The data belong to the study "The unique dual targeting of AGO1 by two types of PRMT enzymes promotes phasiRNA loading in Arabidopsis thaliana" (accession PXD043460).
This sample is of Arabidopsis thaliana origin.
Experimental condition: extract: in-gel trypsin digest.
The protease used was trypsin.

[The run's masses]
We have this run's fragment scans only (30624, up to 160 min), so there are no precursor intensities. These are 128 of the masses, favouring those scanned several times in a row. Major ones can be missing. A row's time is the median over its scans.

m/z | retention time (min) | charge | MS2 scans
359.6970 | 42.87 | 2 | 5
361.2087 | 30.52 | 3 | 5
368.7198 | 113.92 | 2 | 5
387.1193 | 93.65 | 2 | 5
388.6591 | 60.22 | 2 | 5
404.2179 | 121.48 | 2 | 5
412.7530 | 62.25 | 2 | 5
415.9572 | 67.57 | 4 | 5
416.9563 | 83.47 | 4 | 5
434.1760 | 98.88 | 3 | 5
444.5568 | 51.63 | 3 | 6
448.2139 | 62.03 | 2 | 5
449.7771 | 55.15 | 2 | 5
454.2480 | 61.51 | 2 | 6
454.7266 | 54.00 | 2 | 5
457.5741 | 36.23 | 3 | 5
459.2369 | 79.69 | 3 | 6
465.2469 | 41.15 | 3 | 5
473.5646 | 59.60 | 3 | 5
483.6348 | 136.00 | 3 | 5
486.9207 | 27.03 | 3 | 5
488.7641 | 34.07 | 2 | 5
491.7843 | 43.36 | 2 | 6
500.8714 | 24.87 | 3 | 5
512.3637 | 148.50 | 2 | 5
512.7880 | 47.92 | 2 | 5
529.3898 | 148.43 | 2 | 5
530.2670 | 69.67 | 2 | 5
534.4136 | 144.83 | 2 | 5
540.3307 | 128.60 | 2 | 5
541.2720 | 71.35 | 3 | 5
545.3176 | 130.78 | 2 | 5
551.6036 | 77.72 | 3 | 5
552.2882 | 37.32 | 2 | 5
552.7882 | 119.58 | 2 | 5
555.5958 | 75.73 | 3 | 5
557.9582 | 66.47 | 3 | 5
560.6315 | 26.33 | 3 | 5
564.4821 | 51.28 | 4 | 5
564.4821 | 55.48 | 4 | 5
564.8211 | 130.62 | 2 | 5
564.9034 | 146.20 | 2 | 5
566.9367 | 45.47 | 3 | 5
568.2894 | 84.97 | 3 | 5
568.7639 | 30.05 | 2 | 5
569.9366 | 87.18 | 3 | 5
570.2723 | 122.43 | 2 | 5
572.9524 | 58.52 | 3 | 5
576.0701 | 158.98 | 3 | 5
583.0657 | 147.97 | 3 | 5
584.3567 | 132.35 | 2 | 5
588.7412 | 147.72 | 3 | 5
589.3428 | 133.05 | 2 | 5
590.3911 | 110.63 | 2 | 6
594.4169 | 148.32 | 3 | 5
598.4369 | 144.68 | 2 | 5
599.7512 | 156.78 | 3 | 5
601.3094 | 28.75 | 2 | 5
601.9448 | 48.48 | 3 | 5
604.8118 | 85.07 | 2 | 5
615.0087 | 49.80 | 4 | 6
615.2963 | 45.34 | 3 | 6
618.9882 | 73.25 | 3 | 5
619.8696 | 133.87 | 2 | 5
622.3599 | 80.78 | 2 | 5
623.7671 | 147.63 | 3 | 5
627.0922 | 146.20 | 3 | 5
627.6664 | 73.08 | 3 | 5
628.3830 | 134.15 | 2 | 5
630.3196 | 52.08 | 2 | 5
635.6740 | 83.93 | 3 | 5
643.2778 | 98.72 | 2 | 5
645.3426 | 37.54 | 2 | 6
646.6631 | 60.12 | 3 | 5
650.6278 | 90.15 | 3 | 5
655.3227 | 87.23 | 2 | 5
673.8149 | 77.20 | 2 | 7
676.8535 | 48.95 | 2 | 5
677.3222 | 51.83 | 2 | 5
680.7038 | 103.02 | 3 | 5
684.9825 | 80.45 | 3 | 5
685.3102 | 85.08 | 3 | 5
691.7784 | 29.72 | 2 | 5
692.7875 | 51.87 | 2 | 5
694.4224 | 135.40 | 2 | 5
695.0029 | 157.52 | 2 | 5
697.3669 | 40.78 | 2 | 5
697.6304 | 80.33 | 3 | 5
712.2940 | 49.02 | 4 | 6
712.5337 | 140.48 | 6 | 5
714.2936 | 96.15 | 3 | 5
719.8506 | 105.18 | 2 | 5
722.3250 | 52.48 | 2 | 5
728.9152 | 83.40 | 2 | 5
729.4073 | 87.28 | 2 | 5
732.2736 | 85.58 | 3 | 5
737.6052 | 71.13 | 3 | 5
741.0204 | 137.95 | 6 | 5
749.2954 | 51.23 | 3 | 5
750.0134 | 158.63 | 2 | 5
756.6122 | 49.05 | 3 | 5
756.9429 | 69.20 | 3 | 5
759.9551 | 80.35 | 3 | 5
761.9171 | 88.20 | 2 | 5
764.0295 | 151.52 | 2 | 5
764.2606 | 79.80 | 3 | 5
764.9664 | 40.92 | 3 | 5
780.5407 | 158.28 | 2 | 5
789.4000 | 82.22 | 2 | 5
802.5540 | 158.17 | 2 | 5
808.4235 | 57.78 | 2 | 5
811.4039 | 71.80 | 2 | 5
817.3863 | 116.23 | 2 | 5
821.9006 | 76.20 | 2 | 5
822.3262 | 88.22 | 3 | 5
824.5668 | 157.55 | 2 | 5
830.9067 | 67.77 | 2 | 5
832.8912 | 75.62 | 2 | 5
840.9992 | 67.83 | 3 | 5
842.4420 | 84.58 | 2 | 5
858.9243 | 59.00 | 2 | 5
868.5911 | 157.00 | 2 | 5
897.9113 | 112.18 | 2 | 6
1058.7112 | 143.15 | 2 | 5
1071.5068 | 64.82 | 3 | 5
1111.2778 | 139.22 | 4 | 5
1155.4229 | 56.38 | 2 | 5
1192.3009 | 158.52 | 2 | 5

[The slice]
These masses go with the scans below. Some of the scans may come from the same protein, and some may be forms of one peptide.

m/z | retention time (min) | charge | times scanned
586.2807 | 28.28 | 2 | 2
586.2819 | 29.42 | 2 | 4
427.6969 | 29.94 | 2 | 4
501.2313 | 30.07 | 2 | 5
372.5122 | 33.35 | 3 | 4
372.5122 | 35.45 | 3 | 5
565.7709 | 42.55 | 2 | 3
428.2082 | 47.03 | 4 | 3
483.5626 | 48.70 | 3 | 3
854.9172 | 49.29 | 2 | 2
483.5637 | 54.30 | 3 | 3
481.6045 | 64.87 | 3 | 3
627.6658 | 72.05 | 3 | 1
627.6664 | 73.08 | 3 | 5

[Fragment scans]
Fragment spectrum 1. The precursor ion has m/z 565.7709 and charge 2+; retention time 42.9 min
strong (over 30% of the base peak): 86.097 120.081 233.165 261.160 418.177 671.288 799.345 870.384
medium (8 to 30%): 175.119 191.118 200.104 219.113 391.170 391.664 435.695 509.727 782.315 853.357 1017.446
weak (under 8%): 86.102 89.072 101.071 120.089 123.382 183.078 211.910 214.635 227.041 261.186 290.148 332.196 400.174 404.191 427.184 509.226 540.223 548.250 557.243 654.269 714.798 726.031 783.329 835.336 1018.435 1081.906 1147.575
Peptide: LFAQNH[Oxidation]NDR
Confidence: 90%
From: Protein argonaute 1 (AGO1, O04379)
Labelled peaks:
m/z 175.119: y1
m/z 290.148: y2
m/z 404.191: y3
m/z 557.243: y4
m/z 671.288: y5
m/z 799.345: y6
m/z 400.174: y6++
m/z 870.384: y7
m/z 435.695: y7++
m/z 1017.446: y8
m/z 509.226: y8++
m/z 261.160: b2
m/z 332.196: b3
m/z 540.223: y4-NH3
m/z 654.269: y5-NH3
m/z 782.315: y6-NH3
m/z 391.170: y6-H2O++
m/z 391.664: y6-NH3++
m/z 853.357: y7-NH3
m/z 427.184: y7-NH3++
m/z 233.165: a2
m/z 191.118: int FA-CO
m/z 200.104: int AQ
m/z 219.113: int FA
m/z 86.097: immonium L/I
m/z 101.071: immonium Q
m/z 120.081: immonium F
m/z 509.727: y8++ iso1

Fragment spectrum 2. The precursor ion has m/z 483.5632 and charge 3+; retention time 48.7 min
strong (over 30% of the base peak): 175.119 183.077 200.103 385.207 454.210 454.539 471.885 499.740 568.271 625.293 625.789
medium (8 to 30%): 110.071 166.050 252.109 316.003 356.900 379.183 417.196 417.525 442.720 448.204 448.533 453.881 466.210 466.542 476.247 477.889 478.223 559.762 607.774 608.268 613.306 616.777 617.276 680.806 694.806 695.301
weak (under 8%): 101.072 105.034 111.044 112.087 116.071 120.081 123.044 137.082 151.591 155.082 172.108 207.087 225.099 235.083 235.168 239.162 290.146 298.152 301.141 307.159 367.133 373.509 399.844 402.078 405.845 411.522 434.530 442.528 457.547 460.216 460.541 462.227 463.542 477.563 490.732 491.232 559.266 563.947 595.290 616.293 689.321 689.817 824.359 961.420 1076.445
Peptide: AQNHNDRHSVDR
Confidence: 99%
From: Protein argonaute 1 (AGO1, O04379)
Labelled peaks:
m/z 175.119: y1
m/z 290.146: y2
m/z 476.247: y4
m/z 613.306: y5
m/z 307.159: y5++
m/z 385.207: y6++
m/z 442.720: y7++
m/z 499.740: y8++
m/z 568.271: y9++
m/z 379.183: y9+++
m/z 625.293: y10++
m/z 417.196: y10+++
m/z 689.321: y11++
m/z 200.103: b2
m/z 595.290: y5-H2O
m/z 298.152: y5-H2O++
m/z 490.732: y8-H2O++
m/z 491.232: y8-NH3++
m/z 559.266: y9-H2O++
m/z 559.762: y9-NH3++
m/z 616.293: y10-H2O++
m/z 616.777: y10-NH3++
m/z 680.806: y11-NH3++
m/z 183.077: b2-NH3
m/z 172.108: a2
m/z 477.563: prec-H2O+++
m/z 477.889: prec-NH3+++
m/z 207.087: int HS-H2O
m/z 225.099: int HS
m/z 252.109: int NH
m/z 367.133: int HND
m/z 101.072: immonium Q
m/z 110.071: immonium H
m/z 112.087: immonium R-NH3
m/z 478.223: prec-NH3+++ iso1
m/z 617.276: y10-NH3++ iso1
m/z 625.789: y10++ iso1
m/z 689.817: y11++ iso1

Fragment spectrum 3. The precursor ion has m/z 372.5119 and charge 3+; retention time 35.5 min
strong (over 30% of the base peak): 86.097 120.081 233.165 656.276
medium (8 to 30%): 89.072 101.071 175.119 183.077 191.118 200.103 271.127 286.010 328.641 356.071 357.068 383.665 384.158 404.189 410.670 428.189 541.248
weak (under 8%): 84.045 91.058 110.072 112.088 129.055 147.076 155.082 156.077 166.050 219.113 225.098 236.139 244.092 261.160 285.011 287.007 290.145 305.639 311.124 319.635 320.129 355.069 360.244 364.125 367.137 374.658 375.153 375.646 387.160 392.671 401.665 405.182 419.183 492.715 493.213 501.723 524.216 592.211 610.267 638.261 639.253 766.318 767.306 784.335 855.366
Compared with scan 1, the neutral mass is about 15.01 Da lighter. The peaks in common include scan 1's b2, y1, y2 and y3. Moved by the same mass, divided by the ion's charge: that scan's y5 to 656.276, y6 to 784.335, y6++ to 392.671, y7 to 855.366, y7++ to 428.189.
Peptide: LFAQN[Deamidated]HNDR
Confidence: 99%
From: Protein argonaute 1 (AGO1, O04379)
Labelled peaks:
m/z 175.119: y1
m/z 290.145: y2
m/z 404.189: y3
m/z 541.248: y4
m/z 271.127: y4++
m/z 656.276: y5
m/z 328.641: y5++
m/z 784.335: y6
m/z 392.671: y6++
m/z 855.366: y7
m/z 428.189: y7++
m/z 501.723: y8++
m/z 261.160: b2
m/z 387.160: y3-NH3
m/z 524.216: y4-NH3
m/z 638.261: y5-H2O
m/z 639.253: y5-NH3
m/z 319.635: y5-H2O++
m/z 320.129: y5-NH3++
m/z 766.318: y6-H2O
m/z 767.306: y6-NH3
m/z 383.665: y6-H2O++
m/z 384.158: y6-NH3++
m/z 419.183: y7-H2O++
m/z 492.715: y8-H2O++
m/z 493.213: y8-NH3++
m/z 405.182: b7-NH3++
m/z 233.165: a2
m/z 191.118: int FA-CO
m/z 200.103: int AQ
m/z 219.113: int FA
m/z 244.092: int QN[Deamidated]
m/z 367.137: int N[Deamidated]HN
m/z 84.045: immonium Q-NH3
m/z 86.097: immonium L/I
m/z 101.071: immonium Q
m/z 110.072: immonium H
m/z 112.088: immonium R-NH3
m/z 120.081: immonium F

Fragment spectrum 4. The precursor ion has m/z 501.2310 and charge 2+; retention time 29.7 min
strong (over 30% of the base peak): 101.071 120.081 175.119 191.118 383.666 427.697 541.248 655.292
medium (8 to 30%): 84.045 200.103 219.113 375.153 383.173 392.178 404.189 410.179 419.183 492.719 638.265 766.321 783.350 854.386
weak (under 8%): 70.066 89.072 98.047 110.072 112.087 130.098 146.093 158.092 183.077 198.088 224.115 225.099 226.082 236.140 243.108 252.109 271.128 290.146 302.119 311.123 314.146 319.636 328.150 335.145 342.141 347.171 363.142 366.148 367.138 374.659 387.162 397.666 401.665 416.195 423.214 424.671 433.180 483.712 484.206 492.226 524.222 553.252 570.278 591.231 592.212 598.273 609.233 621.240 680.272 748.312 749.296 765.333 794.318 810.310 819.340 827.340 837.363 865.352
Against scan 3, the neutral mass is about 114.07 Da lighter. The peaks in common include scan 3's y1, y2, y3, y4 and y4++.
Peptide: FAQNHNDR
Confidence: 99%
From: Protein argonaute 1 (AGO1, O04379)
Labelled peaks:
m/z 175.119: y1
m/z 290.146: y2
m/z 404.189: y3
m/z 541.248: y4
m/z 271.128: y4++
m/z 655.292: y5
m/z 328.150: y5++
m/z 783.350: y6
m/z 392.178: y6++
m/z 854.386: y7
m/z 427.697: y7++
m/z 219.113: b2
m/z 347.171: b3
m/z 598.273: b5
m/z 827.340: b7
m/z 158.092: y1-NH3
m/z 387.162: y3-NH3
m/z 524.222: y4-NH3
m/z 638.265: y5-NH3
m/z 319.636: y5-NH3++
m/z 765.333: y6-H2O
m/z 766.321: y6-NH3
m/z 383.173: y6-H2O++
m/z 383.666: y6-NH3++
m/z 837.363: y7-NH3
m/z 419.183: y7-NH3++
m/z 810.310: b7-NH3
m/z 191.118: a2
m/z 570.278: a5
m/z 492.226: prec-H2O++
m/z 492.719: prec-NH3++
m/z 200.103: int AQ
m/z 224.115: int NH-CO
m/z 243.108: int QN
m/z 252.109: int NH
m/z 314.146: int AQN
m/z 367.138: int HND
m/z 84.045: immonium Q-NH3
m/z 101.071: immonium Q
m/z 110.072: immonium H
m/z 112.087: immonium R-NH3
m/z 120.081: immonium F

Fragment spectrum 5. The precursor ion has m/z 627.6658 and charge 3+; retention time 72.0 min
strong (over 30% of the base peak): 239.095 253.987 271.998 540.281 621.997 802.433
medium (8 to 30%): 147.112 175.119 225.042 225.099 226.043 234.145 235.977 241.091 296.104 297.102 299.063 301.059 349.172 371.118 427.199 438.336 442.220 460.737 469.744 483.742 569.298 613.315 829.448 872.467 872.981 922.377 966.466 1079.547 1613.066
Peptide: HSVDRSGNILPGTVVDSK
Confidence: 90%
From: Protein argonaute 1 (AGO1, O04379)
Labelled peaks:
m/z 147.112: y1
m/z 234.145: y2
m/z 349.172: y3
m/z 802.433: y8
m/z 872.467: y17++
m/z 225.099: b2
m/z 427.199: b8++
m/z 966.466: b9
m/z 483.742: b9++
m/z 1079.547: b10
m/z 540.281: b10++
m/z 621.997: prec-NH3+++

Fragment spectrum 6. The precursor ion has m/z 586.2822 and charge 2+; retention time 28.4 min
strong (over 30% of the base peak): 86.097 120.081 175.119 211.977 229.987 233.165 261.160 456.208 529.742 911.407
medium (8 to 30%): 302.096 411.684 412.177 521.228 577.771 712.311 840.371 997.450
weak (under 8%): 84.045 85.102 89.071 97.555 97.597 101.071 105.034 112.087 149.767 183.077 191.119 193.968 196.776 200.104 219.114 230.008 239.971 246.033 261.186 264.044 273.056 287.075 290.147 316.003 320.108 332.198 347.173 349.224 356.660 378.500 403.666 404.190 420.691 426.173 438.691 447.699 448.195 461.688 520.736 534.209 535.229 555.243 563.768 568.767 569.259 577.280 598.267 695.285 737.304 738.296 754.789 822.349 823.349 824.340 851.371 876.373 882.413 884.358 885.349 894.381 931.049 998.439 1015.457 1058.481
Relative to scan 1, the neutral mass is about 41.02 Da heavier. Shared peaks include scan 1's b2, b3, y1, y2 and y3. Moved by the same mass, divided by the ion's charge: that scan's y4 to 598.267, y5 to 712.311, y6 to 840.371, y6++ to 420.691, y7 to 911.407.
Peptide: LFAQNH[Carbamidomethyl]NDR
Confidence: 90%
From: Protein argonaute 1 (AGO1, O04379)
Labelled peaks:
m/z 175.119: y1
m/z 290.147: y2
m/z 404.190: y3
m/z 598.267: y4
m/z 712.311: y5
m/z 356.660: y5++
m/z 840.371: y6
m/z 420.691: y6++
m/z 911.407: y7
m/z 456.208: y7++
m/z 1058.481: y8
m/z 529.742: y8++
m/z 261.160: b2
m/z 332.198: b3
m/z 997.450: b8
m/z 695.285: y5-NH3
m/z 823.349: y6-NH3
m/z 411.684: y6-H2O++
m/z 412.177: y6-NH3++
m/z 894.381: y7-NH3
m/z 447.699: y7-NH3++
m/z 520.736: y8-H2O++
m/z 521.228: y8-NH3++
m/z 233.165: a2
m/z 577.280: prec-H2O++
m/z 577.771: prec-NH3++
m/z 191.119: int FA-CO
m/z 200.104: int AQ
m/z 219.114: int FA
m/z 347.173: int FAQ
m/z 84.045: immonium Q-NH3
m/z 86.097: immonium L/I
m/z 101.071: immonium Q
m/z 112.087: immonium R-NH3
m/z 120.081: immonium F

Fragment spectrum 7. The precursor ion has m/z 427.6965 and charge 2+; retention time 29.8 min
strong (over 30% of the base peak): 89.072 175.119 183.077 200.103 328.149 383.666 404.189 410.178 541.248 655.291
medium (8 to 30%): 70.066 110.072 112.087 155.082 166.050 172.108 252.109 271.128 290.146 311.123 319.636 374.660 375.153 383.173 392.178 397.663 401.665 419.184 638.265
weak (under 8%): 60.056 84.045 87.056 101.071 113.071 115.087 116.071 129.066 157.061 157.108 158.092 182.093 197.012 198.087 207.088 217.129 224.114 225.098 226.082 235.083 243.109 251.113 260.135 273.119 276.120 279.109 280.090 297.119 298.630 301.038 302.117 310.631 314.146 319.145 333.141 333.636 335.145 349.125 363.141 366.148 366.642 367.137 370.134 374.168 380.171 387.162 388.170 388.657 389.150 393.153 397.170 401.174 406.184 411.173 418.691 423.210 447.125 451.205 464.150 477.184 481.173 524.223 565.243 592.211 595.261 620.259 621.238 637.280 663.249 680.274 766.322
Against scan 4, the neutral mass is about 147.07 Da lighter. Shared peaks include scan 4's y1, y2, y3, y4, y4++, y5, y5++ and y6++. Shifted by that mass: that scan's b3 to 200.103 (b2 here), b5 to 451.205 (b4 here), b7 to 680.274 (b6 here).
Peptide: AQNHNDR
Confidence: 99%
From: Protein argonaute 1 (AGO1, O04379)
Labelled peaks:
m/z 175.119: y1
m/z 290.146: y2
m/z 404.189: y3
m/z 541.248: y4
m/z 271.128: y4++
m/z 655.291: y5
m/z 328.149: y5++
m/z 392.178: y6++
m/z 200.103: b2
m/z 314.146: b3
m/z 451.205: b4
m/z 565.243: b5
m/z 680.274: b6
m/z 157.108: y1-H2O
m/z 158.092: y1-NH3
m/z 273.119: y2-NH3
m/z 387.162: y3-NH3
m/z 524.223: y4-NH3
m/z 637.280: y5-H2O
m/z 638.265: y5-NH3
m/z 319.145: y5-H2O++
m/z 319.636: y5-NH3++
m/z 766.322: y6-NH3
m/z 383.173: y6-H2O++
m/z 383.666: y6-NH3++
m/z 182.093: b2-H2O
m/z 183.077: b2-NH3
m/z 297.119: b3-NH3
m/z 663.249: b6-NH3
m/z 172.108: a2
m/z 423.210: a4
m/z 418.691: prec-H2O++
m/z 419.184: prec-NH3++
m/z 224.114: int NH-CO
m/z 243.109: int QN
m/z 252.109: int NH
m/z 367.137: int HND
m/z 380.171: int QNH
m/z 84.045: immonium Q-NH3
m/z 87.056: immonium N
m/z 101.071: immonium Q
m/z 110.072: immonium H
m/z 112.087: immonium R-NH3

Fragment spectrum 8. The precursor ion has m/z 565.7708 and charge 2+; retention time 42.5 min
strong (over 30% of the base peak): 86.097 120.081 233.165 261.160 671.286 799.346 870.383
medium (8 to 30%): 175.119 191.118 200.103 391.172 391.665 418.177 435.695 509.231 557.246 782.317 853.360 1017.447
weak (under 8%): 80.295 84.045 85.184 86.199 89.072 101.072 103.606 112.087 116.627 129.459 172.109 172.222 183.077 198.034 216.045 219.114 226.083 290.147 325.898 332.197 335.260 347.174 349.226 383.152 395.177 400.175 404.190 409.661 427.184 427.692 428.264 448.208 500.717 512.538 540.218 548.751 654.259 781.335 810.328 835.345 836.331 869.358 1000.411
The same precursor as scan 1 and at about the same time. Recurring here: that scan's y4, y5, y6, y6++, y7, y7++, y8 and y8++.
Peptide: LFAQNH[Oxidation]NDR
Confidence: 90%
From: Protein argonaute 1 (AGO1, O04379)
Labelled peaks:
m/z 175.119: y1
m/z 290.147: y2
m/z 404.190: y3
m/z 557.246: y4
m/z 671.286: y5
m/z 799.346: y6
m/z 400.175: y6++
m/z 870.383: y7
m/z 435.695: y7++
m/z 1017.447: y8
m/z 509.231: y8++
m/z 261.160: b2
m/z 332.197: b3
m/z 540.218: y4-NH3
m/z 654.259: y5-NH3
m/z 781.335: y6-H2O
m/z 782.317: y6-NH3
m/z 391.172: y6-H2O++
m/z 391.665: y6-NH3++
m/z 853.360: y7-NH3
m/z 427.184: y7-NH3++
m/z 500.717: y8-NH3++
m/z 233.165: a2
m/z 172.109: int AQ-CO
m/z 191.118: int FA-CO
m/z 200.103: int AQ
m/z 219.114: int FA
m/z 347.174: int FAQ
m/z 84.045: immonium Q-NH3
m/z 86.097: immonium L/I
m/z 101.072: immonium Q
m/z 112.087: immonium R-NH3
m/z 120.081: immonium F

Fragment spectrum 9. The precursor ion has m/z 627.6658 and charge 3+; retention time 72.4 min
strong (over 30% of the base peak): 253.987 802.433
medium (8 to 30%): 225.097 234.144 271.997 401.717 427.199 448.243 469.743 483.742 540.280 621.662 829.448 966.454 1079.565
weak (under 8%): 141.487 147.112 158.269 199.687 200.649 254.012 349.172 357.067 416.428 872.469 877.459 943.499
The same precursor as scan 5 and at about the same time. The peaks in common include that scan's b9++, b10, b10++, y1, y2, y3, y8 and y17++.
Peptide: HSVDRSGNILPGTVVDSK
Confidence: 99%
From: Protein argonaute 1 (AGO1, O04379)
Labelled peaks:
m/z 147.112: y1
m/z 234.144: y2
m/z 349.172: y3
m/z 448.243: y4
m/z 802.433: y8
m/z 401.717: y8++
m/z 872.469: y17++
m/z 225.097: b2
m/z 427.199: b8++
m/z 483.742: b9++
m/z 1079.565: b10
m/z 540.280: b10++
m/z 621.662: prec-H2O+++

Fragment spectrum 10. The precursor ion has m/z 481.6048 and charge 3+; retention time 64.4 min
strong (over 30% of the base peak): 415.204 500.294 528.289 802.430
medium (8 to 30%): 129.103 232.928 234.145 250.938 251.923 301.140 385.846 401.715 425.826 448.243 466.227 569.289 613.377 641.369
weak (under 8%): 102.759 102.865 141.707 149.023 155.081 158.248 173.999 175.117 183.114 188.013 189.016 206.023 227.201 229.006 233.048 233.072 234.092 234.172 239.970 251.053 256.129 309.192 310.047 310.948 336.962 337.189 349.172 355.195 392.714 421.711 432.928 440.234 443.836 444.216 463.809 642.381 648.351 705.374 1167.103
Relative to scan 5, this peptide measures about 438.18 Da lighter. Shared peaks include that scan's y2, y3 and y8. Shifted by that mass: scan 5's b9 to 528.289 (b5 here), b10 to 641.369 (b6 here).
Peptide: RSGNILPGTVVDSK
Confidence: 99%
From: Protein argonaute 1 (AGO1, O04379)
Labelled peaks:
m/z 234.145: y2
m/z 349.172: y3
m/z 448.243: y4
m/z 648.351: y6
m/z 705.374: y7
m/z 802.430: y8
m/z 401.715: y8++
m/z 415.204: b4
m/z 528.289: b5
m/z 641.369: b6
m/z 129.103: y1-H2O
m/z 392.714: y8-H2O++
m/z 440.234: b9-NH3++
m/z 500.294: a5
m/z 613.377: a6
m/z 155.081: int PG
m/z 256.129: int PGT
m/z 355.195: int PGTV
m/z 569.289: int PGTVVD

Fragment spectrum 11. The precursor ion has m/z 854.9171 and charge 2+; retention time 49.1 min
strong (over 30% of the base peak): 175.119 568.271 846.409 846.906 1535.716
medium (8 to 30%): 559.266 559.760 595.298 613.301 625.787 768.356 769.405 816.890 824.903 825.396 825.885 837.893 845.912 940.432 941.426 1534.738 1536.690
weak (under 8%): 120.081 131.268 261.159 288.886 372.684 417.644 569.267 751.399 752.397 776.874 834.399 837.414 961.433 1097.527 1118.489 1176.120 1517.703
Against scan 2, the neutral mass is about 260.15 Da heavier. The peaks in common include scan 2's y1, y5 and y9++.
Peptide: LFAQNHNDRHSVDR
Confidence: 90%
From: Protein argonaute 1 (AGO1, O04379)
Labelled peaks:
m/z 175.119: y1
m/z 613.301: y5
m/z 769.405: y6
m/z 568.271: y9++
m/z 261.159: b2
m/z 825.396: b7
m/z 940.432: b8
m/z 1534.738: b13
m/z 595.298: y5-H2O
m/z 751.399: y6-H2O
m/z 1118.489: y9-NH3
m/z 559.266: y9-H2O++
m/z 559.760: y9-NH3++
m/z 1517.703: b13-NH3
m/z 845.912: prec-H2O++
m/z 846.409: prec-NH3++
m/z 120.081: immonium F
m/z 846.906: prec-NH3++ iso1

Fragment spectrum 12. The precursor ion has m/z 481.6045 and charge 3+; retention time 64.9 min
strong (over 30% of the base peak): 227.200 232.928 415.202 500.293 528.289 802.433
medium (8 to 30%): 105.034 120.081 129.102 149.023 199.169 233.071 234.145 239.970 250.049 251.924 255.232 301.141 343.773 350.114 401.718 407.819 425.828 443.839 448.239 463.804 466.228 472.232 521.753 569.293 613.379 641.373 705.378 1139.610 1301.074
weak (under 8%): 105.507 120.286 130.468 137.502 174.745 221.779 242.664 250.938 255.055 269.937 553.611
The same precursor as scan 10 and at about the same time. Recurring here: that scan's b4, b5, b6, y2, y4, y7, y8 and y8++.
Peptide: RSGNILPGTVVDSK
Confidence: 90%
From: Protein argonaute 1 (AGO1, O04379)
Labelled peaks:
m/z 234.145: y2
m/z 448.239: y4
m/z 705.378: y7
m/z 802.433: y8
m/z 401.718: y8++
m/z 415.202: b4
m/z 528.289: b5
m/z 641.373: b6
m/z 129.102: y1-H2O
m/z 500.293: a5
m/z 613.379: a6
m/z 569.293: int PGTVVD

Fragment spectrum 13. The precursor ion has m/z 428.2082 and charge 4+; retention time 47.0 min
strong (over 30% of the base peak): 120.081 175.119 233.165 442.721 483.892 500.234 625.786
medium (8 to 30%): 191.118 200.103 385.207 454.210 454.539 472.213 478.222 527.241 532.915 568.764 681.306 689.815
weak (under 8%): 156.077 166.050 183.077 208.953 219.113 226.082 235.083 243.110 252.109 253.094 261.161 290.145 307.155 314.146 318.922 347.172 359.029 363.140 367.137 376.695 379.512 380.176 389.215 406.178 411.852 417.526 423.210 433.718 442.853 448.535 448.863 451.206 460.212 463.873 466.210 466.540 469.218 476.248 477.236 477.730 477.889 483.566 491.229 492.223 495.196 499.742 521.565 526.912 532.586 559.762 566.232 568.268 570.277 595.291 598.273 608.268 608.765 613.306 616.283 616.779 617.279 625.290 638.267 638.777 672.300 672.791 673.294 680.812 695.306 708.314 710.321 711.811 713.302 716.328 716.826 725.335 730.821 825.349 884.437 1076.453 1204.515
Against scan 11, this peptide measures about 0.98 Da heavier. Recurring here: that scan's b2, y1 and y5. Shifted by that mass, divided by the ion's charge: that scan's y9++ to 568.764.
Peptide: LFAQNHN[Deamidated]DRHSVDR
Confidence: 95%
From: Protein argonaute 1 (AGO1, O04379)
Labelled peaks:
m/z 175.119: y1
m/z 290.145: y2
m/z 389.215: y3
m/z 476.248: y4
m/z 613.306: y5
m/z 307.155: y5++
m/z 385.207: y6++
m/z 884.437: y7
m/z 442.721: y7++
m/z 500.234: y8++
m/z 568.764: y9++
m/z 379.512: y9+++
m/z 625.786: y10++
m/z 417.526: y10+++
m/z 689.815: y11++
m/z 460.212: y11+++
m/z 725.335: y12++
m/z 483.892: y12+++
m/z 532.915: y13+++
m/z 261.161: b2
m/z 595.291: y5-H2O
m/z 376.695: y6-NH3++
m/z 433.718: y7-H2O++
m/z 491.229: y8-H2O++
m/z 559.762: y9-H2O++
m/z 616.779: y10-H2O++
m/z 680.812: y11-H2O++
m/z 681.306: y11-NH3++
m/z 716.328: y12-H2O++
m/z 716.826: y12-NH3++
m/z 233.165: a2
m/z 191.118: int FA-CO
m/z 200.103: int AQ
m/z 219.113: int FA
m/z 243.110: int QN
m/z 252.109: int NH
m/z 253.094: int HN[Deamidated]
m/z 314.146: int AQN
m/z 347.172: int FAQ
m/z 367.137: int NHN[Deamidated]
m/z 451.206: int AQNH
m/z 495.196: int QNHN[Deamidated]
m/z 120.081: immonium F

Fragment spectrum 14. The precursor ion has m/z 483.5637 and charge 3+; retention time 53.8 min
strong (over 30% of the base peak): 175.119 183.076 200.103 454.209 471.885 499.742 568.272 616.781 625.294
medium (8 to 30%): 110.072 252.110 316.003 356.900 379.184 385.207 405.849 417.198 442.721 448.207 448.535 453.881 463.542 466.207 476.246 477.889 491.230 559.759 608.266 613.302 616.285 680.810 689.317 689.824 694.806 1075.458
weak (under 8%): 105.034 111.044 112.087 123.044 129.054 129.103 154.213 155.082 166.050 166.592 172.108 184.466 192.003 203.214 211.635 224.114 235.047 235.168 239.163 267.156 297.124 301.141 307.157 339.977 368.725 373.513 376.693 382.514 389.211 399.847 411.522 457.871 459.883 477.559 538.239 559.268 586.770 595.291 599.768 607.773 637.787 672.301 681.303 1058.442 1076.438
The same precursor as scan 2, but 5 min later. Shared peaks include that scan's y6++, y7++, y8++, y9++, y9+++, y10++, y10+++ and y11++.
Peptide: AQNHNDRHSVDR
Confidence: 99%
From: Protein argonaute 1 (AGO1, O04379)
Labelled peaks:
m/z 175.119: y1
m/z 389.211: y3
m/z 476.246: y4
m/z 613.302: y5
m/z 307.157: y5++
m/z 385.207: y6++
m/z 442.721: y7++
m/z 499.742: y8++
m/z 568.272: y9++
m/z 379.184: y9+++
m/z 625.294: y10++
m/z 417.198: y10+++
m/z 689.317: y11++
m/z 459.883: y11+++
m/z 200.103: b2
m/z 637.787: b11++
m/z 595.291: y5-H2O
m/z 376.693: y6-NH3++
m/z 491.230: y8-NH3++
m/z 559.268: y9-H2O++
m/z 559.759: y9-NH3++
m/z 616.285: y10-H2O++
m/z 616.781: y10-NH3++
m/z 680.810: y11-NH3++
m/z 183.076: b2-NH3
m/z 172.108: a2
m/z 477.559: prec-H2O+++
m/z 477.889: prec-NH3+++
m/z 224.114: int NH-CO
m/z 252.110: int NH
m/z 110.072: immonium H
m/z 112.087: immonium R-NH3
m/z 689.824: y11++ iso1

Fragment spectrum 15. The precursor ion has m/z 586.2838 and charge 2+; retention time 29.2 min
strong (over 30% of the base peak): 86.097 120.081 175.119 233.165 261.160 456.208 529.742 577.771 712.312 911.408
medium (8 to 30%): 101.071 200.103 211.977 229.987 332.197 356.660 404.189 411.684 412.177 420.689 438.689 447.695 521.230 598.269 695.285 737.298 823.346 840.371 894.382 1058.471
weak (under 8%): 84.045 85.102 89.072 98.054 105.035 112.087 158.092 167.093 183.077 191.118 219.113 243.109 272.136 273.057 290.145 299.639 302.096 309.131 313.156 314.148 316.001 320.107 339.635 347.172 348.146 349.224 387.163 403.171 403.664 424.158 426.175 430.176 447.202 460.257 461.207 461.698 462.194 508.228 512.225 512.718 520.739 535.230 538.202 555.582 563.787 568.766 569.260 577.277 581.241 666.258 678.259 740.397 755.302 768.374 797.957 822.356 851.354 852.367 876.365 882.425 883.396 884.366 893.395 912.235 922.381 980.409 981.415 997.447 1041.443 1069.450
Same precursor as scan 6. Recurring here: scan 6's y5, y5++, y6, y6++, y7, y7++, y8 and y8++.
Peptide: LFAQNH[Carbamidomethyl]NDR
Confidence: 90%
From: Protein argonaute 1 (AGO1, O04379)
Labelled peaks:
m/z 175.119: y1
m/z 290.145: y2
m/z 404.189: y3
m/z 598.269: y4
m/z 299.639: y4++
m/z 712.312: y5
m/z 356.660: y5++
m/z 840.371: y6
m/z 420.689: y6++
m/z 911.408: y7
m/z 456.208: y7++
m/z 1058.471: y8
m/z 529.742: y8++
m/z 261.160: b2
m/z 332.197: b3
m/z 460.257: b4
m/z 768.374: b6
m/z 882.425: b7
m/z 997.447: b8
m/z 158.092: y1-NH3
m/z 272.136: y2-H2O
m/z 387.163: y3-NH3
m/z 581.241: y4-NH3
m/z 695.285: y5-NH3
m/z 348.146: y5-NH3++
m/z 822.356: y6-H2O
m/z 823.346: y6-NH3
m/z 411.684: y6-H2O++
m/z 412.177: y6-NH3++
m/z 893.395: y7-H2O
m/z 894.382: y7-NH3
m/z 447.202: y7-H2O++
m/z 447.695: y7-NH3++
m/z 1041.443: y8-NH3
m/z 520.739: y8-H2O++
m/z 521.230: y8-NH3++
m/z 233.165: a2
m/z 577.277: prec-H2O++
m/z 577.771: prec-NH3++
m/z 191.118: int FA-CO
m/z 200.103: int AQ
m/z 219.113: int FA
m/z 243.109: int QN
m/z 309.131: int NH[Carbamidomethyl]
m/z 314.148: int AQN
m/z 347.172: int FAQ
m/z 424.158: int H[Carbamidomethyl]ND
m/z 508.228: int AQNH[Carbamidomethyl]
m/z 538.202: int NH[Carbamidomethyl]ND
m/z 84.045: immonium Q-NH3
m/z 86.097: immonium L/I
m/z 101.071: immonium Q
m/z 112.087: immonium R-NH3
m/z 120.081: immonium F

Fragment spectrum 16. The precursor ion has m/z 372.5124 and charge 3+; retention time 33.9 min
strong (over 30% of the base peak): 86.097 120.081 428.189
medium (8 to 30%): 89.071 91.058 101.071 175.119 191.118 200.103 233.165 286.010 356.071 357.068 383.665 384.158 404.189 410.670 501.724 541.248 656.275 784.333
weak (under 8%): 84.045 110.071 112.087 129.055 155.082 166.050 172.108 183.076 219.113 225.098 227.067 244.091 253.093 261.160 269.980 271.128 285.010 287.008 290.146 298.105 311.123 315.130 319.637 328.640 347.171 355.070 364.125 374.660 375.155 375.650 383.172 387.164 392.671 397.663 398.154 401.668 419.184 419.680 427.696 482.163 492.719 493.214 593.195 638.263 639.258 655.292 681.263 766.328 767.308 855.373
The same precursor as scan 3, but 2 min earlier. Recurring here: scan 3's y4++, y5, y5++, y6, y6++, y7, y7++ and y8++.
Peptide: LFAQN[Deamidated]HNDR
Confidence: 99%
From: Protein argonaute 1 (AGO1, O04379)
Labelled peaks:
m/z 175.119: y1
m/z 290.146: y2
m/z 404.189: y3
m/z 541.248: y4
m/z 271.128: y4++
m/z 656.275: y5
m/z 328.640: y5++
m/z 784.333: y6
m/z 392.671: y6++
m/z 855.373: y7
m/z 428.189: y7++
m/z 501.724: y8++
m/z 261.160: b2
m/z 387.164: y3-NH3
m/z 638.263: y5-H2O
m/z 319.637: y5-H2O++
m/z 766.328: y6-H2O
m/z 767.308: y6-NH3
m/z 383.665: y6-H2O++
m/z 384.158: y6-NH3++
m/z 419.184: y7-H2O++
m/z 419.680: y7-NH3++
m/z 492.719: y8-H2O++
m/z 493.214: y8-NH3++
m/z 233.165: a2
m/z 172.108: int AQ-CO
m/z 191.118: int FA-CO
m/z 200.103: int AQ
m/z 219.113: int FA
m/z 225.098: int N[Deamidated]H-CO
m/z 244.091: int QN[Deamidated]
m/z 253.093: int N[Deamidated]H
m/z 315.130: int AQN[Deamidated]
m/z 347.171: int FAQ
m/z 482.163: int N[Deamidated]HND
m/z 84.045: immonium Q-NH3
m/z 86.097: immonium L/I
m/z 101.071: immonium Q
m/z 110.071: immonium H
m/z 112.087: immonium R-NH3
m/z 120.081: immonium F

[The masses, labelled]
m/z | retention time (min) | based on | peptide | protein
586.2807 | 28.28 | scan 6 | LFAQNH[Carbamidomethyl]NDR | AGO1
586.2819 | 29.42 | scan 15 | LFAQNH[Carbamidomethyl]NDR | AGO1
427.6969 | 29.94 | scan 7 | AQNHNDR | AGO1
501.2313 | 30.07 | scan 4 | FAQNHNDR | AGO1
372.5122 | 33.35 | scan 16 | LFAQN[Deamidated]HNDR | AGO1
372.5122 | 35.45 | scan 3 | LFAQN[Deamidated]HNDR | AGO1
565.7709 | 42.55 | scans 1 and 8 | LFAQNH[Oxidation]NDR | AGO1
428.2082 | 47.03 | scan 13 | LFAQNHN[Deamidated]DRHSVDR | AGO1
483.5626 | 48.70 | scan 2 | AQNHNDRHSVDR | AGO1
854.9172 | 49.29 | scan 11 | LFAQNHNDRHSVDR | AGO1
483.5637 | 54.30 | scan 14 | AQNHNDRHSVDR | AGO1
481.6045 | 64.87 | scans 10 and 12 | RSGNILPGTVVDSK | AGO1
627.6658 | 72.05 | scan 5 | HSVDRSGNILPGTVVDSK | AGO1
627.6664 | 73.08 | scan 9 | HSVDRSGNILPGTVVDSK | AGO1

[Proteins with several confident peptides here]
- Scans 1, 2, 3, 4, 5, 6, 7, 8, 9, 10, 11, 12, 13, 14, 15 and 16: 7 peptides of Protein argonaute 1 (AGO1, O04379). These scans cover residues 892-918 of its 1048 residues.